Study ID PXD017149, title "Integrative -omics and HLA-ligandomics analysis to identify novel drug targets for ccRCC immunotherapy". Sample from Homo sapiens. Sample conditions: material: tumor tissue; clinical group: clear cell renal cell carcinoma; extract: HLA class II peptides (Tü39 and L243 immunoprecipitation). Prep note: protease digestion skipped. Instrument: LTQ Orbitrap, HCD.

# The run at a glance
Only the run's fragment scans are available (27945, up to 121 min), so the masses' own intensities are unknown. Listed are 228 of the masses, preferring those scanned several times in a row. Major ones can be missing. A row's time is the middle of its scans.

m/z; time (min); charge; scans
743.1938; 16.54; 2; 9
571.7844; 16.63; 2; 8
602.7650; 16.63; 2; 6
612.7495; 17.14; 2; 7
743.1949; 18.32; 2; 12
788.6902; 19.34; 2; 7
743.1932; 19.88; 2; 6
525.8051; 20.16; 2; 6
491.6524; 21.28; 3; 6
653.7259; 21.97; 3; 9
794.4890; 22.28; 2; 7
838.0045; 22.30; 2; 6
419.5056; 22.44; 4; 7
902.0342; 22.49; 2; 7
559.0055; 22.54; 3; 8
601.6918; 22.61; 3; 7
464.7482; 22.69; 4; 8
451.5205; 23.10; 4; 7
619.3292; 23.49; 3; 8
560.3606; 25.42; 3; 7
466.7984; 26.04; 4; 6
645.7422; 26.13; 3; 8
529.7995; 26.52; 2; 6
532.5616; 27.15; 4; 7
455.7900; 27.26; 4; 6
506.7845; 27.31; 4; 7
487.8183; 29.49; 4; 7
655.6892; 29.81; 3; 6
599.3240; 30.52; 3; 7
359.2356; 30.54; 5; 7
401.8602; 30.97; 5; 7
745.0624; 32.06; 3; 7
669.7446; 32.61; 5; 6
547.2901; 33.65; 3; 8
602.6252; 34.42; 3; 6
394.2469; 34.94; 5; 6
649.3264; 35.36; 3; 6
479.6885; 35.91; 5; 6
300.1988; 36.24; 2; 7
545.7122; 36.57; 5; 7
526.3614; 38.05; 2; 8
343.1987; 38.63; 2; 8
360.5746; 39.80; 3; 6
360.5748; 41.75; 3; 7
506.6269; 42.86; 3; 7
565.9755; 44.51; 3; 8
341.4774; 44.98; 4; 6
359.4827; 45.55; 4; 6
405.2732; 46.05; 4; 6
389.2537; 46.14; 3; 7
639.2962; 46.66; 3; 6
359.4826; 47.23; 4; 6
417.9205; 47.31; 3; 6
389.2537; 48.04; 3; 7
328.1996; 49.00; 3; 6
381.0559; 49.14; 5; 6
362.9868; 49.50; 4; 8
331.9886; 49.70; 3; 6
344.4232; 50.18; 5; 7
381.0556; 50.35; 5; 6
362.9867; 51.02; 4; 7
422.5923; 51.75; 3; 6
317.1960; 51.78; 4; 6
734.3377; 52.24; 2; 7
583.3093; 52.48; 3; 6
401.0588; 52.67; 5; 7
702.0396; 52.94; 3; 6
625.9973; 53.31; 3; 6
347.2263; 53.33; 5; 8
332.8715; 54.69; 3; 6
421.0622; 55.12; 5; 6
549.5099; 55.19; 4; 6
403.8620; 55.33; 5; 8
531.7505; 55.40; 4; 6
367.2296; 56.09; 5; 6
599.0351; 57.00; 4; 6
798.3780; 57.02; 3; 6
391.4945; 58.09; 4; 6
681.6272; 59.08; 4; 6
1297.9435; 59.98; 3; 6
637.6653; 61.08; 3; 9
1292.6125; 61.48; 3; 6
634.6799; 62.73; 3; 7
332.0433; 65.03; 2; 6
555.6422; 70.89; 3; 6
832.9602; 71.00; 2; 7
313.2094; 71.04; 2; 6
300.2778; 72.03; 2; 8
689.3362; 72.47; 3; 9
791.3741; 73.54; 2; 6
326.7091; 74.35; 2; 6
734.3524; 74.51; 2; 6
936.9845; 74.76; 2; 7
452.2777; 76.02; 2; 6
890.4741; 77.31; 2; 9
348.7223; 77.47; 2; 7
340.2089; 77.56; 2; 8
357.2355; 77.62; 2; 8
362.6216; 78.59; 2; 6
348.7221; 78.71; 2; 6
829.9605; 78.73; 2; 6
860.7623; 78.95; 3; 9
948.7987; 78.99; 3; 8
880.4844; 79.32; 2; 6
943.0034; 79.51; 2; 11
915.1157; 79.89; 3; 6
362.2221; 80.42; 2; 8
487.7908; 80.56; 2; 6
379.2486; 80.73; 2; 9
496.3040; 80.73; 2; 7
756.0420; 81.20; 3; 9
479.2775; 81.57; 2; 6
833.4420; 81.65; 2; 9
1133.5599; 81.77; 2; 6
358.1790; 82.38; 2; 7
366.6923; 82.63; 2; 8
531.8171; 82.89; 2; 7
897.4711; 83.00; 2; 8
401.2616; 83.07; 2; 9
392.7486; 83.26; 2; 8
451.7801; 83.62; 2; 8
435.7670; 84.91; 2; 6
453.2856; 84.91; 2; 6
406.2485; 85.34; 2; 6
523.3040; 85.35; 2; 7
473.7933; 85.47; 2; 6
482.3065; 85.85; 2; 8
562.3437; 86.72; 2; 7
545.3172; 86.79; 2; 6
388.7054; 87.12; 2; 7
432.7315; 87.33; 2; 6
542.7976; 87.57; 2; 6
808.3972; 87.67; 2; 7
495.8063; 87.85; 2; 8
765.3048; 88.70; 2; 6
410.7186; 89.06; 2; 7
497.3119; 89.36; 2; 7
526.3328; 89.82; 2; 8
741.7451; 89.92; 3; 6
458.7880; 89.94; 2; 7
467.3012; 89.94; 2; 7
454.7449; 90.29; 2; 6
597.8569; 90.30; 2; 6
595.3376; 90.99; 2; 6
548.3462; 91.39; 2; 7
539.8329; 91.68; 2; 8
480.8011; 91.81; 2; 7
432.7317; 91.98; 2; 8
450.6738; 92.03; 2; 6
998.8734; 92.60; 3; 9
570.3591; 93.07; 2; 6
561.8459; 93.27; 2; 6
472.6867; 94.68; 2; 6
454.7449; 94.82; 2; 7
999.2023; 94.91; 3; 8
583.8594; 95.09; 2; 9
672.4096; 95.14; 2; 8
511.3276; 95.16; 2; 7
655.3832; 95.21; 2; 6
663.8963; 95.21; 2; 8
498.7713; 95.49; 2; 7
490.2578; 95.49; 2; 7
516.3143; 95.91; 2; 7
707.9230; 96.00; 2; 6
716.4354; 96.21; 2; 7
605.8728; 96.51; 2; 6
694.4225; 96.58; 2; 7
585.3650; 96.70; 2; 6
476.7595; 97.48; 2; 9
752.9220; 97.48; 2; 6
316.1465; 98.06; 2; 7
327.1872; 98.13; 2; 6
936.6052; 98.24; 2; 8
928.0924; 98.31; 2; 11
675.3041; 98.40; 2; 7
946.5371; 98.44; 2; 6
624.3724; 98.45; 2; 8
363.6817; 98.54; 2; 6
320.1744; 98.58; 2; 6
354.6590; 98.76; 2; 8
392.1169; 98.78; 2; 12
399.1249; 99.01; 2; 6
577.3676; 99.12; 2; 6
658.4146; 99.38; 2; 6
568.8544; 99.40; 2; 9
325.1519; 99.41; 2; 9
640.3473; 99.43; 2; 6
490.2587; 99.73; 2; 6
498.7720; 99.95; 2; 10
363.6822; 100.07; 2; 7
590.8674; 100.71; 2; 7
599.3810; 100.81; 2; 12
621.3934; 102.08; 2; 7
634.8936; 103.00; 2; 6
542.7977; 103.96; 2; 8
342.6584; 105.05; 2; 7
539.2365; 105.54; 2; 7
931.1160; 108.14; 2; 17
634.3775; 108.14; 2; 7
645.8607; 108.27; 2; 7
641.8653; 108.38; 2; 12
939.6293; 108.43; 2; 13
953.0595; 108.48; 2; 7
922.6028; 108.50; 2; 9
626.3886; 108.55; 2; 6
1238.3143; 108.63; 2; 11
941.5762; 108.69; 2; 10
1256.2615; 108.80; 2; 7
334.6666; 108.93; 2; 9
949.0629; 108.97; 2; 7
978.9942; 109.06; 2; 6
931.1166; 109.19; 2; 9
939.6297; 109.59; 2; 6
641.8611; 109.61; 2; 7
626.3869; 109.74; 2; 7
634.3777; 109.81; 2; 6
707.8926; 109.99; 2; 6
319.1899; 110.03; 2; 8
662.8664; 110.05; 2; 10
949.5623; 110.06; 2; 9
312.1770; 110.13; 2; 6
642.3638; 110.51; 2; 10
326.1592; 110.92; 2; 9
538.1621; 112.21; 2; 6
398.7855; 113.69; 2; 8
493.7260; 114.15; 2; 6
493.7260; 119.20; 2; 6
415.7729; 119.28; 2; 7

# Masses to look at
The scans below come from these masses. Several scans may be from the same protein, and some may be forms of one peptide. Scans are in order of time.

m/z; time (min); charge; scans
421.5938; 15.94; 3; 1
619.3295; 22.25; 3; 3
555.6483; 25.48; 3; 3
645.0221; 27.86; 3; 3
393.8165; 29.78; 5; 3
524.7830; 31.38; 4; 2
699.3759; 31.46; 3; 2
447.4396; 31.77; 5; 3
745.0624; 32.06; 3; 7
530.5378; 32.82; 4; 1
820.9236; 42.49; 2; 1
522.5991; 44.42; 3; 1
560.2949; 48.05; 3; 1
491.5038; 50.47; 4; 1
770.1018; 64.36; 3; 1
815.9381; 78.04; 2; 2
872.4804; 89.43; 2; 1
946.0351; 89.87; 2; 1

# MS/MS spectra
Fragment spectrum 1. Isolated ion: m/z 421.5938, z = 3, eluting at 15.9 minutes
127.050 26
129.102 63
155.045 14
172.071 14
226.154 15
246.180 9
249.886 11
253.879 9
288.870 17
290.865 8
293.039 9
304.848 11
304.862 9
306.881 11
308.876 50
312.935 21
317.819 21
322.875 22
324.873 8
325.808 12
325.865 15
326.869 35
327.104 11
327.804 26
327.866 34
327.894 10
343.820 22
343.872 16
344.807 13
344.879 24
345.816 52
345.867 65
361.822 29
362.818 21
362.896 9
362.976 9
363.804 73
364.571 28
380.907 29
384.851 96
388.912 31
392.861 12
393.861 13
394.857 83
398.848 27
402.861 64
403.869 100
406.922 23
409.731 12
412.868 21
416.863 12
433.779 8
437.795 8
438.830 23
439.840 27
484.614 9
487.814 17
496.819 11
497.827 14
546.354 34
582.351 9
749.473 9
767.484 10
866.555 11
ID: GNPKVKAHGKKV
Assignment confidence: 90%
Source protein: Hemoglobin subunit beta (HBB, P68871) (or a close relative)
Assigned peaks:
246.180  y(2)
767.484  y(7)
866.555  y(8)
433.779  y(8)²⁺
497.827  y(9)²⁺
546.354  y(10)²⁺
364.571  y(10)³⁺
172.071  b(2)
155.045  b(2)-NH3

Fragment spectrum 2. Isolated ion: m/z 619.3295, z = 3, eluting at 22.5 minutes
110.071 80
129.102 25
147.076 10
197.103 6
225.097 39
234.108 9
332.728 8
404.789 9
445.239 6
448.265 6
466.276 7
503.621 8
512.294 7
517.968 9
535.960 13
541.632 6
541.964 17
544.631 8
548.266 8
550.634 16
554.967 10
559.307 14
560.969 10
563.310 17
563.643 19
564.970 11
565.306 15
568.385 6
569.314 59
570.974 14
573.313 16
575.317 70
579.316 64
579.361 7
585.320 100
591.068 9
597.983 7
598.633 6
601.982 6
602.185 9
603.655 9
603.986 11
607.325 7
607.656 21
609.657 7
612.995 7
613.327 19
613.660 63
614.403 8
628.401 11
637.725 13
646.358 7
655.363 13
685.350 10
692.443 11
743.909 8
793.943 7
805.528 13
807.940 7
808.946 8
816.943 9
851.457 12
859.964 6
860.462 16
ID: not identified

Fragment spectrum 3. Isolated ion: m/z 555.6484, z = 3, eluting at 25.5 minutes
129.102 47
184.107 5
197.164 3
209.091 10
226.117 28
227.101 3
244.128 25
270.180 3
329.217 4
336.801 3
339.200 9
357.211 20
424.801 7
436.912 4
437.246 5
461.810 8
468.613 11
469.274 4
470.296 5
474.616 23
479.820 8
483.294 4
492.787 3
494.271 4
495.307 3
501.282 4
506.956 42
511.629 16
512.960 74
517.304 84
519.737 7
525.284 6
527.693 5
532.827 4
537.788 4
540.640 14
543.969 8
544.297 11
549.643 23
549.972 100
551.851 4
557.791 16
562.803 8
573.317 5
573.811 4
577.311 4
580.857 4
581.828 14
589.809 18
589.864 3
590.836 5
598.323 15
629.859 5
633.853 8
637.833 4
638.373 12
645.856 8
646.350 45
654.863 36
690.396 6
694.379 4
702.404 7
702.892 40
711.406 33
ID: DKILAHSRIRGRDQ
Assignment confidence: 90%
Source protein: Periostin (POSTN, Q15063)
Assigned peaks:
494.271  y(8)²⁺
562.803  y(9)²⁺
598.323  y(10)²⁺
654.863  y(11)²⁺
436.912  y(11)³⁺
711.406  y(12)²⁺
517.304  y(13)³⁺
244.128  b(2)
357.211  b(3)
470.296  b(4)
589.809  y(10)-NH3²⁺
645.856  y(11)-H2O²⁺
646.350  y(11)-NH3²⁺
702.404  y(12)-H2O²⁺
702.892  y(12)-NH3²⁺
226.117  b(2)-H2O
227.101  b(2)-NH3
339.200  b(3)-H2O
329.217  a(3)
549.643  parent-H2O³⁺
549.972  parent-NH3³⁺
437.246  y(11)³⁺ M+1

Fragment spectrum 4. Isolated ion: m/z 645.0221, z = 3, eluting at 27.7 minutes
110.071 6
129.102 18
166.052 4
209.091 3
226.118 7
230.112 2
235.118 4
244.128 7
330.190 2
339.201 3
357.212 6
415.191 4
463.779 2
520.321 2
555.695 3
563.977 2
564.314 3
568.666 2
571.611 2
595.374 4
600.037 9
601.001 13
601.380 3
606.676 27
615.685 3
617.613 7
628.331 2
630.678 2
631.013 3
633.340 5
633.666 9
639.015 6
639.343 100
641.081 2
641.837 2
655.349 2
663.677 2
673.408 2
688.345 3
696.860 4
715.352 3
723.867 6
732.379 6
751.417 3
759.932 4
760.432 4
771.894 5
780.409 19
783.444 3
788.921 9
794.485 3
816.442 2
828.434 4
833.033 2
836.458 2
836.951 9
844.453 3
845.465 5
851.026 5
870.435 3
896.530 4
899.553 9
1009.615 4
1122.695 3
Relative to scan 3, this peptide measures about 268.12 Da heavier. The peaks in common include that scan's b(2) and b(3). Shifted by that mass, divided by the ion's charge: that scan's y(8)²⁺ to 628.331 (y(11)²⁺ here), y(9)²⁺ to 696.860 (y(12)²⁺ here), y(10)²⁺ to 732.379 (y(13)²⁺ here), y(11)²⁺ to 788.921 (y(14)²⁺ here), y(12)²⁺ to 845.465 (y(15)²⁺ here).
ID: DKILAHSRIRGRDQGPN
Assignment confidence: 90%
Source protein: Periostin (POSTN, Q15063)
Assigned peaks:
230.112  y(2)
415.191  y(4)
628.331  y(11)²⁺
696.860  y(12)²⁺
732.379  y(13)²⁺
788.921  y(14)²⁺
845.465  y(15)²⁺
563.977  y(15)³⁺
606.676  y(16)³⁺
244.128  b(2)
357.212  b(3)
759.932  b(13)²⁺
688.345  y(12)-NH3²⁺
723.867  y(13)-NH3²⁺
780.409  y(14)-NH3²⁺
836.458  y(15)-H2O²⁺
836.951  y(15)-NH3²⁺
226.118  b(2)-H2O
339.201  b(3)-H2O
751.417  b(13)-NH3²⁺
639.015  parent-H2O³⁺
639.343  parent-NH3³⁺
110.071  immonium H
564.314  y(15)³⁺ M+1
760.432  b(13)²⁺ M+1
Looks chimeric with: HPLHSKIIIIKKGHAKD, charge 3, m/z 645.73; its peaks: b(2) 235.118, y(6) 655.349, y(7) 783.444, y(8) 896.530, y(9) 1009.615, y(10) 1122.695

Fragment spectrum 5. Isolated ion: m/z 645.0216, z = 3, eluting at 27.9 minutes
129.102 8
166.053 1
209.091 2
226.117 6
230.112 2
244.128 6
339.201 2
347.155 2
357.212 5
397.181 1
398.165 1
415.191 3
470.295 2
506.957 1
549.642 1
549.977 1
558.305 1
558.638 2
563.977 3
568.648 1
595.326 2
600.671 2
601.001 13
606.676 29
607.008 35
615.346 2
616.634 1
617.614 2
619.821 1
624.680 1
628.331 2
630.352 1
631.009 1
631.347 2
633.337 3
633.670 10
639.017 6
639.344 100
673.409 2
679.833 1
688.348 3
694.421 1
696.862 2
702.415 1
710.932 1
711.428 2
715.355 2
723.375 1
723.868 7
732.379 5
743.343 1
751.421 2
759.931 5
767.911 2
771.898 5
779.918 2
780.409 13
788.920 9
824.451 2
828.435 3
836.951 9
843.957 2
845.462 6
Same precursor as scan 4 and at about the same time. Shared peaks include scan 4's y(4), y(11)²⁺, y(12)²⁺, y(13)²⁺, y(14)²⁺, y(15)²⁺, y(15)³⁺ and y(16)³⁺.
ID: DKILAHSRIRGRDQGPN
Assignment confidence: 99%
Source protein: Periostin (POSTN, Q15063)
Assigned peaks:
230.112  y(2)
415.191  y(4)
743.343  y(7)
628.331  y(11)²⁺
696.862  y(12)²⁺
732.379  y(13)²⁺
788.920  y(14)²⁺
845.462  y(15)²⁺
563.977  y(15)³⁺
606.676  y(16)³⁺
244.128  b(2)
357.212  b(3)
470.295  b(4)
702.415  b(12)²⁺
759.931  b(13)²⁺
397.181  y(4)-H2O
398.165  y(4)-NH3
619.821  y(11)-NH3²⁺
688.348  y(12)-NH3²⁺
723.375  y(13)-H2O²⁺
723.868  y(13)-NH3²⁺
779.918  y(14)-H2O²⁺
780.409  y(14)-NH3²⁺
836.951  y(15)-NH3²⁺
226.117  b(2)-H2O
339.201  b(3)-H2O
751.421  b(13)-NH3²⁺
843.957  b(15)-NH3²⁺
639.017  parent-H2O³⁺
639.344  parent-NH3³⁺
607.008  y(16)³⁺ M+1

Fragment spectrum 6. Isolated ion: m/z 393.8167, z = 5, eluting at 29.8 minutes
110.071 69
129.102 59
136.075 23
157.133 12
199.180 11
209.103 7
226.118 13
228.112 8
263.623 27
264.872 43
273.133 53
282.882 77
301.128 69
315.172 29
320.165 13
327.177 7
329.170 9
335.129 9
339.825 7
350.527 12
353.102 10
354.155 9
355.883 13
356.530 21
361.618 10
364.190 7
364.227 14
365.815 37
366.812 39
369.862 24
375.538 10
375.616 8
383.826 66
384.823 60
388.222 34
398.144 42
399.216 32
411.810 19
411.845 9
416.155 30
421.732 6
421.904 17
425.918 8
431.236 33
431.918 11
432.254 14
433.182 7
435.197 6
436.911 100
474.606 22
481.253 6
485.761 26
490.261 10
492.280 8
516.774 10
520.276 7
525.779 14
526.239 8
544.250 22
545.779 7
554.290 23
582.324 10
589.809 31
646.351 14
ID: HYDKILAHSRIRGRDQ
Assignment confidence: 90%
Source protein: Periostin (POSTN, Q15063)
Assigned peaks:
375.538  y(9)³⁺
399.216  y(10)³⁺
436.911  y(11)³⁺
474.606  y(12)³⁺
301.128  b(2)
416.155  b(3)
544.250  b(4)
329.170  b(5)²⁺
485.761  y(8)-NH3²⁺
554.290  y(9)-NH3²⁺
589.809  y(10)-NH3²⁺
646.351  y(11)-NH3²⁺
398.144  b(3)-H2O
526.239  b(4)-H2O
263.623  b(4)-H2O²⁺
320.165  b(5)-H2O²⁺
273.133  a(2)
209.103  internal AH
520.276  internal YDKI
110.071  immonium H
136.075  immonium Y

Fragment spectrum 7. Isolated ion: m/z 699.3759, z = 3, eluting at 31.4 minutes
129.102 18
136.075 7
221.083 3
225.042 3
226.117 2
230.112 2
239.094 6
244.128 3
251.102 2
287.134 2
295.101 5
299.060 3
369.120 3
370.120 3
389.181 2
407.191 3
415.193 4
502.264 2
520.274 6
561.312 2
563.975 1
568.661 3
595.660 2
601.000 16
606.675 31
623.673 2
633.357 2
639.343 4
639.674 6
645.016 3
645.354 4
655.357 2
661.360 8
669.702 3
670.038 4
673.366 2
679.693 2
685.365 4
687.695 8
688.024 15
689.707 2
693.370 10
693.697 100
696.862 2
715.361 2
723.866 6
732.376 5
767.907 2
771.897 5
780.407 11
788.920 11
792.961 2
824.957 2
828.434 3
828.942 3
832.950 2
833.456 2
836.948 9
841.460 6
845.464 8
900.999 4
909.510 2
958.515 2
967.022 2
Against scan 4, this peptide measures about 163.06 Da heavier. Recurring here: scan 4's y(2), y(4), y(12)²⁺, y(13)²⁺, y(14)²⁺, y(15)²⁺, y(15)³⁺ and y(16)³⁺. Shifted by that mass: that scan's b(2) to 407.191 (b(3) here), b(3) to 520.274 (b(4) here).
ID: YDKILAHSRIRGRDQGPN
Assignment confidence: 99%
Source protein: Periostin (POSTN, Q15063)
Assigned peaks:
230.112  y(2)
287.134  y(3)
415.193  y(4)
696.862  y(12)²⁺
732.376  y(13)²⁺
788.920  y(14)²⁺
845.464  y(15)²⁺
563.975  y(15)³⁺
909.510  y(16)²⁺
606.675  y(16)³⁺
967.022  y(17)²⁺
645.016  y(17)³⁺
407.191  b(3)
520.274  b(4)
633.357  b(5)
841.460  b(7)
723.866  y(13)-NH3²⁺
780.407  y(14)-NH3²⁺
836.948  y(15)-NH3²⁺
900.999  y(16)-NH3²⁺
958.515  y(17)-NH3²⁺
389.181  b(3)-H2O
502.264  b(4)-H2O
832.950  b(14)-NH3²⁺
251.102  a(2)
693.370  parent-H2O³⁺
693.697  parent-NH3³⁺
244.128  internal DK
136.075  immonium Y
645.354  y(17)³⁺ M+1
833.456  b(14)-NH3²⁺ M+1

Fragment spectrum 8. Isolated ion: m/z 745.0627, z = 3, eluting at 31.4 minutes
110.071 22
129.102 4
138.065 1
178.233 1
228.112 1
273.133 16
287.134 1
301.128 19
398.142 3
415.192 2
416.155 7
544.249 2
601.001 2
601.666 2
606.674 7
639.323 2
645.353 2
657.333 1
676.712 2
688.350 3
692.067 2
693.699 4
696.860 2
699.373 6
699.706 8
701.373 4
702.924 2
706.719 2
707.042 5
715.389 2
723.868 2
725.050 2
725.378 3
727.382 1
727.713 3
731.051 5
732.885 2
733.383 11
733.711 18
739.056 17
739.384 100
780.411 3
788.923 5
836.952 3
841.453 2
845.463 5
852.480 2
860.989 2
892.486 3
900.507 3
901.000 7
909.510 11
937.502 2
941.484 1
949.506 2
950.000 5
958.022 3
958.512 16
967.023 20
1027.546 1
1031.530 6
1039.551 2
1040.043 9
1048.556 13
Against scan 7, the neutral mass is about 137.06 Da heavier. Shared peaks include scan 7's y(3), y(4), y(12)²⁺, y(14)²⁺, y(15)²⁺, y(16)²⁺, y(16)³⁺ and y(17)²⁺. Shifted by that mass: scan 7's b(3) to 544.249 (b(4) here), b(4) to 657.333 (b(5) here).
ID: HYDKILAHSRIRGRDQGPN
Assignment confidence: 99%
Source protein: Periostin (POSTN, Q15063)
Assigned peaks:
287.134  y(3)
415.192  y(4)
696.860  y(12)²⁺
788.923  y(14)²⁺
845.463  y(15)²⁺
909.510  y(16)²⁺
606.674  y(16)³⁺
967.023  y(17)²⁺
1048.556  y(18)²⁺
699.373  y(18)³⁺
301.128  b(2)
416.155  b(3)
544.249  b(4)
657.333  b(5)
841.453  b(7)
852.480  b(14)²⁺
688.350  y(12)-NH3²⁺
723.868  y(13)-NH3²⁺
780.411  y(14)-NH3²⁺
836.952  y(15)-NH3²⁺
900.507  y(16)-H2O²⁺
958.022  y(17)-H2O²⁺
958.512  y(17)-NH3²⁺
1039.551  y(18)-H2O²⁺
1040.043  y(18)-NH3²⁺
398.142  b(3)-H2O
639.323  b(5)-H2O
273.133  a(2)
739.056  parent-H2O³⁺
739.384  parent-NH3³⁺
110.071  immonium H
699.706  y(18)³⁺ M+1

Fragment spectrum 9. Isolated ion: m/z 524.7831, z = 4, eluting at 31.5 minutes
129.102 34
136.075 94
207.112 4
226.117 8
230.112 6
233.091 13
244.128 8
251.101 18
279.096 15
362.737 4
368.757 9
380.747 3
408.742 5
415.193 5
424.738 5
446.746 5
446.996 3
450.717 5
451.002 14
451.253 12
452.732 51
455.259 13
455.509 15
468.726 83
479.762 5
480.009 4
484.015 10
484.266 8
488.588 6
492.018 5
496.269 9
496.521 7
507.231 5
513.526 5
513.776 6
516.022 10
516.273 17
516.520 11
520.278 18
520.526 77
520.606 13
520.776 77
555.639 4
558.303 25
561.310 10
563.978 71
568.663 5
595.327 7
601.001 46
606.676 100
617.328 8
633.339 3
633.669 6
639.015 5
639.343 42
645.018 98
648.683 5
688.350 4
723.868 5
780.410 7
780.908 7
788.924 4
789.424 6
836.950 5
The same neutral mass as scan 7, at another charge and at about the same time. Shared peaks include scan 7's b(4), y(2), y(4), y(14)²⁺, y(15)³⁺, y(16)³⁺ and y(17)³⁺.
ID: YDKILAHSRIRGRDQGPN
Assignment confidence: 90%
Source protein: Periostin (POSTN, Q15063)
Assigned peaks:
230.112  y(2)
415.193  y(4)
488.588  y(13)³⁺
788.924  y(14)²⁺
563.978  y(15)³⁺
606.676  y(16)³⁺
455.259  y(16)⁴⁺
645.018  y(17)³⁺
484.015  y(17)⁴⁺
279.096  b(2)
520.278  b(4)
561.310  b(14)³⁺
688.350  y(12)-NH3²⁺
723.868  y(13)-NH3²⁺
780.410  y(14)-NH3²⁺
836.950  y(15)-NH3²⁺
251.101  a(2)
520.526  parent-NH3⁴⁺
244.128  internal DK
136.075  immonium Y
455.509  y(16)⁴⁺ M+1
484.266  y(17)⁴⁺ M+1
520.776  parent-NH3⁴⁺ M+1
780.908  y(14)-NH3²⁺ M+1
789.424  y(14)²⁺ M+1

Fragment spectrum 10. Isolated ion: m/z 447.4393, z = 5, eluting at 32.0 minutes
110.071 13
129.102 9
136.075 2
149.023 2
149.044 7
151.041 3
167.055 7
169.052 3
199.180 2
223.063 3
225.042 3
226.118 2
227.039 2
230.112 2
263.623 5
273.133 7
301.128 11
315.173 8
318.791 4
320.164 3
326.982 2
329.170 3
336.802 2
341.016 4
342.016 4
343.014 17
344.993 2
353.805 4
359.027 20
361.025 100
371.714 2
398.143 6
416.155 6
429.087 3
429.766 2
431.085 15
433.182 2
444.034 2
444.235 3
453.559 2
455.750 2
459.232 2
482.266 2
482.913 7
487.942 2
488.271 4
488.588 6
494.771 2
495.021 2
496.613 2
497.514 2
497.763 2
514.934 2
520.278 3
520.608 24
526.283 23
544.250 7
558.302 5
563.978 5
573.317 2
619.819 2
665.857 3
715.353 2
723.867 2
The same neutral mass as scan 8, in a different charge state. Shared peaks include that scan's b(2), b(3) and b(4).
ID: HYDKILAHSRIRGRDQGPN
Assignment confidence: 90%
Source protein: Periostin (POSTN, Q15063)
Assigned peaks:
230.112  y(2)
488.588  y(13)³⁺
526.283  y(14)³⁺
563.978  y(15)³⁺
301.128  b(2)
416.155  b(3)
544.250  b(4)
329.170  b(5)²⁺
497.763  y(9)-H2O²⁺
619.819  y(11)-NH3²⁺
723.867  y(13)-NH3²⁺
398.143  b(3)-H2O
263.623  b(4)-H2O²⁺
320.164  b(5)-H2O²⁺
273.133  a(2)
444.034  parent-NH3⁵⁺
520.278  internal YDKI
110.071  immonium H
136.075  immonium Y
444.235  parent-NH3⁵⁺ M+1

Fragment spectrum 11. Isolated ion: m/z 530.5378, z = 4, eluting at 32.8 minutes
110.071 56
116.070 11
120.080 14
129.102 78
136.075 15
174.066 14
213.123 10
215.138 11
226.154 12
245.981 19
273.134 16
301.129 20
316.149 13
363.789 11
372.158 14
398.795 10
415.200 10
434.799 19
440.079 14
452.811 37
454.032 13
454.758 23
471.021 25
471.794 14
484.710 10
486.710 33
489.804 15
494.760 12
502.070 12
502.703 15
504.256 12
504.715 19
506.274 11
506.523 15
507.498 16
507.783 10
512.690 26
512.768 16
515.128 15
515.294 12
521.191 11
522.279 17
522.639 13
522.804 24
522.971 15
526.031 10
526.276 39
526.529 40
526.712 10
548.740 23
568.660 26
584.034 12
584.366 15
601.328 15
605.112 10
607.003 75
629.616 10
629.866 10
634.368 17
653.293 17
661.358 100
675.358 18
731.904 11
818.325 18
Relative to scan 8, this peptide measures about 114.04 Da lighter. Shared peaks include scan 8's b(2). Shifted by that mass, divided by the ion's charge: scan 8's y(14)²⁺ to 731.904 (y(13)²⁺ here), y(18)³⁺ to 661.358 (y(17)³⁺ here).
ID: HYDKILAHSRIRGRDQGP
Assignment confidence: 90%
Source protein: Periostin (POSTN, Q15063)
Assigned peaks:
116.070  y(1)
675.358  y(12)²⁺
731.904  y(13)²⁺
661.358  y(17)³⁺
301.129  b(2)
568.660  b(14)³⁺
607.003  b(15)³⁺
273.134  a(2)
526.031  parent-H2O⁴⁺
526.276  parent-NH3⁴⁺
110.071  immonium H
136.075  immonium Y
526.529  parent-NH3⁴⁺ M+1

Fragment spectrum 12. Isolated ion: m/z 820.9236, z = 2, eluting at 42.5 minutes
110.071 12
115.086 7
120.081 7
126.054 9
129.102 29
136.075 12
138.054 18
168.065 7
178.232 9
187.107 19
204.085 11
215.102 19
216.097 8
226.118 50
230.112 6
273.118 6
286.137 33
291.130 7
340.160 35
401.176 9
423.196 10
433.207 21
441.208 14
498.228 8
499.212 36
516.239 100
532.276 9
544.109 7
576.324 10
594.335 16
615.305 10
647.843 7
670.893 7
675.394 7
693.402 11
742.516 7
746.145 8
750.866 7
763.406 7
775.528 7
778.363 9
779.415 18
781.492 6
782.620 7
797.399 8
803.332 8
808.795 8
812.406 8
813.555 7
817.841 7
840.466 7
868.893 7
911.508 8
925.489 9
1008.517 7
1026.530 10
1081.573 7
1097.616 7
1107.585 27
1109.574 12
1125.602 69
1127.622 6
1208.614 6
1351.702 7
ID: DVAFVKHQTVPQNTG
Assignment confidence: 99%
Source protein: Serotransferrin (TF, P02787)
Assigned peaks:
291.130  y(3)
516.239  y(5)
615.305  y(6)
1109.574  y(10)
763.406  y(14)²⁺
215.102  b(2)
286.137  b(3)
433.207  b(4)
532.276  b(5)
925.489  b(8)
1026.530  b(9)
1125.602  b(10)
273.118  y(3)-H2O
401.176  y(4)-H2O
498.228  y(5)-H2O
499.212  y(5)-NH3
779.415  b(7)-H2O
1008.517  b(9)-H2O
1107.585  b(10)-H2O
187.107  a(2)
812.406  parent-NH3²⁺
216.097  internal NT
226.118  internal PQ
230.112  internal QT
340.160  internal PQN
441.208  internal PQNT
110.071  immonium H
120.081  immonium F

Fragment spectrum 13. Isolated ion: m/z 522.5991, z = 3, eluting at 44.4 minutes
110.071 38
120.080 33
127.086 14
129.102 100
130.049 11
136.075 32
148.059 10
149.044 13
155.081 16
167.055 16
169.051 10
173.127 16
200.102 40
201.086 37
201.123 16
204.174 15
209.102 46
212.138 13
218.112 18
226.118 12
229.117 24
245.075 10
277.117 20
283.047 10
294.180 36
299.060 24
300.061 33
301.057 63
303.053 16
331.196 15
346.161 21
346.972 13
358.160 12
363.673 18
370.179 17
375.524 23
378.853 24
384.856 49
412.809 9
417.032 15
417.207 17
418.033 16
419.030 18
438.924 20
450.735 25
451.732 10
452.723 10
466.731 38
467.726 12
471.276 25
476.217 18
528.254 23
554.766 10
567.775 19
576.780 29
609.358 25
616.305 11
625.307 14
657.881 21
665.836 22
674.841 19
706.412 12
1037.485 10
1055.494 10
ID: AHHFGKEFTPPVQA
Assignment confidence: 90%
Source protein: Hemoglobin subunit beta (HBB, P68871) (or a close relative)
Assigned peaks:
218.112  y(2)
209.102  b(2)
346.161  b(3)
1055.494  b(9)
528.254  b(9)²⁺
576.780  b(10)²⁺
625.307  b(11)²⁺
674.841  b(12)²⁺
200.102  y(2)-H2O
201.086  y(2)-NH3
1037.485  b(9)-H2O
567.775  b(10)-H2O²⁺
616.305  b(11)-H2O²⁺
665.836  b(12)-H2O²⁺
294.180  internal PPV
110.071  immonium H
120.080  immonium F

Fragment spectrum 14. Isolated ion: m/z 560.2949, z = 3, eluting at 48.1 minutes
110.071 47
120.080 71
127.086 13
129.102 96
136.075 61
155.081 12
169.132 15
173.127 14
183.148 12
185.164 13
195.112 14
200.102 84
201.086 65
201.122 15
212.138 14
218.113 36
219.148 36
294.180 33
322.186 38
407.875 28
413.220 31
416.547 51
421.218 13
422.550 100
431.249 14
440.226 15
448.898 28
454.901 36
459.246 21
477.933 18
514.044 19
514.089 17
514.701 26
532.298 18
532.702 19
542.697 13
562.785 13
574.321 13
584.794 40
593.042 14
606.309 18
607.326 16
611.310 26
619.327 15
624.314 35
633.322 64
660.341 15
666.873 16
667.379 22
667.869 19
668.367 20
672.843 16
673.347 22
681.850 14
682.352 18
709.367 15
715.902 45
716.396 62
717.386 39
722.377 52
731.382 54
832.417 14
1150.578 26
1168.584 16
Against scan 13, the neutral mass is about 113.09 Da heavier. Recurring here: that scan's y(2). Moved by the same mass, divided by the ion's charge: that scan's b(2) to 322.186 (b(3) here), b(3) to 459.246 (b(4) here), b(9) to 1168.584 (b(10) here), b(9)²⁺ to 584.794 (b(10)²⁺ here), b(10)²⁺ to 633.322 (b(11)²⁺ here).
ID: LAHHFGKEFTPPVQA
Assignment confidence: 99%
Source protein: Hemoglobin subunit beta (HBB, P68871) (or a close relative)
Assigned peaks:
218.113  y(2)
322.186  b(3)
459.246  b(4)
606.309  b(5)
1168.584  b(10)
584.794  b(10)²⁺
633.322  b(11)²⁺
681.850  b(12)²⁺
731.382  b(13)²⁺
200.102  y(2)-H2O
201.086  y(2)-NH3
1150.578  b(10)-H2O
624.314  b(11)-H2O²⁺
672.843  b(12)-H2O²⁺
722.377  b(13)-H2O²⁺
431.249  a(4)
294.180  internal PPV
110.071  immonium H
120.080  immonium F
673.347  b(12)-H2O²⁺ M+1
682.352  b(12)²⁺ M+1

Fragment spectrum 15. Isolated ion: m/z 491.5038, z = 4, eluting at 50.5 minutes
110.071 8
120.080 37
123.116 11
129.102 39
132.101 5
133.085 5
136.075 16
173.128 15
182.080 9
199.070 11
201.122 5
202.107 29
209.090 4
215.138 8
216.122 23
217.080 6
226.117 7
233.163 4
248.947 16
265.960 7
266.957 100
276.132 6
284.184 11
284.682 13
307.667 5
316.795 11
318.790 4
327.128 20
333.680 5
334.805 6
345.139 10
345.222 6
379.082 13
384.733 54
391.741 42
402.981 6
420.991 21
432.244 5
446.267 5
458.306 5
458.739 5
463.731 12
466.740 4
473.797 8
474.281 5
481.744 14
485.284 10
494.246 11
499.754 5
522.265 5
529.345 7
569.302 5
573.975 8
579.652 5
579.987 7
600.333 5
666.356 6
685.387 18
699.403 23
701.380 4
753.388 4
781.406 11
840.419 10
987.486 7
ID: DKSKEFQLFSSPHGKDL
Assignment confidence: 90%
Source protein: Serotransferrin (TF, P02787)
Assigned peaks:
132.101  y(1)
432.244  y(4)
569.302  y(5)
666.356  y(6)
333.680  y(6)²⁺
753.388  y(7)
840.419  y(8)
987.486  y(9)
494.246  y(9)²⁺
226.117  b(2)-H2O
110.071  immonium H
120.080  immonium F

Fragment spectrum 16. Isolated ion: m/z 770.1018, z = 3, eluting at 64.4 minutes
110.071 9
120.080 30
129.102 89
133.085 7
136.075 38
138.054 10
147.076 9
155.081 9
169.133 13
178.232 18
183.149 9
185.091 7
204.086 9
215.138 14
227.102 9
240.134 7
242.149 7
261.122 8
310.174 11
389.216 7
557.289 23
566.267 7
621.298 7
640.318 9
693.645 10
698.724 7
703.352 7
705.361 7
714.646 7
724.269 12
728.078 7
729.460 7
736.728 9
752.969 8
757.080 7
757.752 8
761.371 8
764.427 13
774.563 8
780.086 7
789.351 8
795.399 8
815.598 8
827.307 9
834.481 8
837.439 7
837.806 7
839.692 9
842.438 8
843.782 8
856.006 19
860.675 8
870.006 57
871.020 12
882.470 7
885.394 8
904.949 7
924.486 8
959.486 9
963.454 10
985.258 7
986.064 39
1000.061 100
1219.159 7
ID: unidentified

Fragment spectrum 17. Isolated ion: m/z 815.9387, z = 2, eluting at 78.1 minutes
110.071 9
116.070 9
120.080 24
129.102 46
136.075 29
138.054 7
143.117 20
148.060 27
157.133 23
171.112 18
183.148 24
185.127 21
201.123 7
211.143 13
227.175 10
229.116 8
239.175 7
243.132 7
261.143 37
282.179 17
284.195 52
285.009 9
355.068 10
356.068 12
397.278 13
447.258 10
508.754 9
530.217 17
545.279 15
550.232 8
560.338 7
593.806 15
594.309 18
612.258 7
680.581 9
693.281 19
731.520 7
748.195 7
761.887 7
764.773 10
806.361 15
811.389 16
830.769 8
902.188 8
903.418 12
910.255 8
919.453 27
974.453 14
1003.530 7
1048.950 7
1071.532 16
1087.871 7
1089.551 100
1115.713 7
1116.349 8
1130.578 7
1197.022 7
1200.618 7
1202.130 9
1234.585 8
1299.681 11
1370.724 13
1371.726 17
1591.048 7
ID: GILLYKGDNDPLALE
Assignment confidence: 99%
Source protein: Slit homolog 3 protein (SLIT3, O75094)
Assigned peaks:
148.060  y(1)
261.143  y(2)
1071.532  y(10)
1234.585  y(11)
171.112  b(2)
284.195  b(3)
397.278  b(4)
560.338  b(5)
1089.551  b(10)
545.279  b(10)²⁺
593.806  b(11)²⁺
1299.681  b(12)
1370.724  b(13)
243.132  y(2)-H2O
143.117  a(2)
282.179  internal PLA
136.075  immonium Y
594.309  b(11)²⁺ M+1
1371.726  b(13) M+1

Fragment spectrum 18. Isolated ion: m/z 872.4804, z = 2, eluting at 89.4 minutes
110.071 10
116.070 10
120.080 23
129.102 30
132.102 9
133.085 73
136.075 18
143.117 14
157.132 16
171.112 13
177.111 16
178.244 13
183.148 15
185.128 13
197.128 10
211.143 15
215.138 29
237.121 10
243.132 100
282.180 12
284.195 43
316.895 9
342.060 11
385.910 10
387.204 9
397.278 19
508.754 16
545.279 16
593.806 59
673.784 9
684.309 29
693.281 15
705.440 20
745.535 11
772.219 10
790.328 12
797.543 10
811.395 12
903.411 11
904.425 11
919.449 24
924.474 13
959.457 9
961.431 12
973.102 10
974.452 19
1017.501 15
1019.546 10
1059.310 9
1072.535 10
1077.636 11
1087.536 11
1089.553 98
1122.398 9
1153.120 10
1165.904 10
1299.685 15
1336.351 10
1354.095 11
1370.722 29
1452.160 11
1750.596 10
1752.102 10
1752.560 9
Against scan 17, the neutral mass is about 113.08 Da heavier. Shared peaks include that scan's b(2), b(3), b(4), b(10), b(10)²⁺, b(11)²⁺, b(12) and b(13).
ID: GILLYKGDNDPLALEL
Assignment confidence: 99%
Source protein: Slit homolog 3 protein (SLIT3, O75094)
Assigned peaks:
132.102  y(1)
171.112  b(2)
284.195  b(3)
397.278  b(4)
1089.553  b(10)
545.279  b(10)²⁺
593.806  b(11)²⁺
1299.685  b(12)
1370.722  b(13)
243.132  y(2)-H2O
1072.535  b(10)-NH3
143.117  a(2)
282.180  internal PLA
136.075  immonium Y

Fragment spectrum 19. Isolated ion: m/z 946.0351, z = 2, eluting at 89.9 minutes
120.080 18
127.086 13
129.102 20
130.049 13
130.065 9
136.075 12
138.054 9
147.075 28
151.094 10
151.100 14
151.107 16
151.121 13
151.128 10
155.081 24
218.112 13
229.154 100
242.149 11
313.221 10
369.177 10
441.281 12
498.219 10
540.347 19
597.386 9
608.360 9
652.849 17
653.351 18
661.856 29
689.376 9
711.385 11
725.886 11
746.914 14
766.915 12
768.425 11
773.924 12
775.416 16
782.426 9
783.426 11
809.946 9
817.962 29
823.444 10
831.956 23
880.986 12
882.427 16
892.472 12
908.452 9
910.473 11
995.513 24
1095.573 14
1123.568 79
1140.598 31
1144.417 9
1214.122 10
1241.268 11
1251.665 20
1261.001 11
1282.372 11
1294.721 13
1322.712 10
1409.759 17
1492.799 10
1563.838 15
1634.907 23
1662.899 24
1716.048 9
ID: GPVDEVRELQKAIGAVPL
Assignment confidence: 99%
Source protein: Cathepsin D (CTSD, P07339)
Assigned peaks:
229.154  y(2)
155.081  b(2)
369.177  b(4)
498.219  b(5)
882.427  b(8)
995.513  b(9)
1123.568  b(10)
1251.665  b(11)
1322.712  b(12)
661.856  b(12)²⁺
1492.799  b(14)
746.914  b(14)²⁺
1563.838  b(15)
782.426  b(15)²⁺
1662.899  b(16)
831.956  b(16)²⁺
652.849  b(12)-H2O²⁺
653.351  b(12)-NH3²⁺
773.924  b(15)-NH3²⁺
823.444  b(16)-NH3²⁺
127.086  a(2)
1095.573  a(10)
1634.907  a(16)
242.149  internal LQ
313.221  internal KAI
441.281  internal LQKA

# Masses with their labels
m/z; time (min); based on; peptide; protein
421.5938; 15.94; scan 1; GNPKVKAHGKKV; HBB (or a close relative)
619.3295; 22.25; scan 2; unknown; -
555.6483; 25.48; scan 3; DKILAHSRIRGRDQ; POSTN
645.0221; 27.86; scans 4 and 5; DKILAHSRIRGRDQGPN; POSTN
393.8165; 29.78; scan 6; HYDKILAHSRIRGRDQ; POSTN
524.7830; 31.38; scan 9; YDKILAHSRIRGRDQGPN; POSTN
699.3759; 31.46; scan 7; YDKILAHSRIRGRDQGPN; POSTN
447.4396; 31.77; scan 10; HYDKILAHSRIRGRDQGPN; POSTN
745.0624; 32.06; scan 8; HYDKILAHSRIRGRDQGPN; POSTN
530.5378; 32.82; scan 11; HYDKILAHSRIRGRDQGP; POSTN
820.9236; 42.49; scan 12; DVAFVKHQTVPQNTG; TF
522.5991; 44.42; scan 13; AHHFGKEFTPPVQA; HBB (or a close relative)
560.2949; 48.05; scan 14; LAHHFGKEFTPPVQA; HBB (or a close relative)
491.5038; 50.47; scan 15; DKSKEFQLFSSPHGKDL; TF
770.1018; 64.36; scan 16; unknown; -
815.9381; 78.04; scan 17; GILLYKGDNDPLALE; SLIT3
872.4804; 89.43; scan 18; GILLYKGDNDPLALEL; SLIT3
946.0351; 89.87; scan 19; GPVDEVRELQKAIGAVPL; CTSD

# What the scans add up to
- Scans 1, 13 and 14: 3 peptides of Hemoglobin subunit beta (HBB, P68871). These scans cover residues 57-68 and 115-129 of its 147 residues. 1 of the peptides could also come from a close relative.
- Scans 3, 4, 5, 6, 7, 8, 9, 10 and 11: 6 peptides of Periostin (POSTN, Q15063). These scans cover residues 24-42 of its 836 residues.
- Scans 12 and 15: 2 peptides of Serotransferrin (TF, P02787). These scans cover residues 296-312 and 548-562 of its 698 residues.
- Scans 17 and 18: 2 peptides of Slit homolog 3 protein (SLIT3, O75094). These scans cover residues 1193-1208 of its 1523 residues.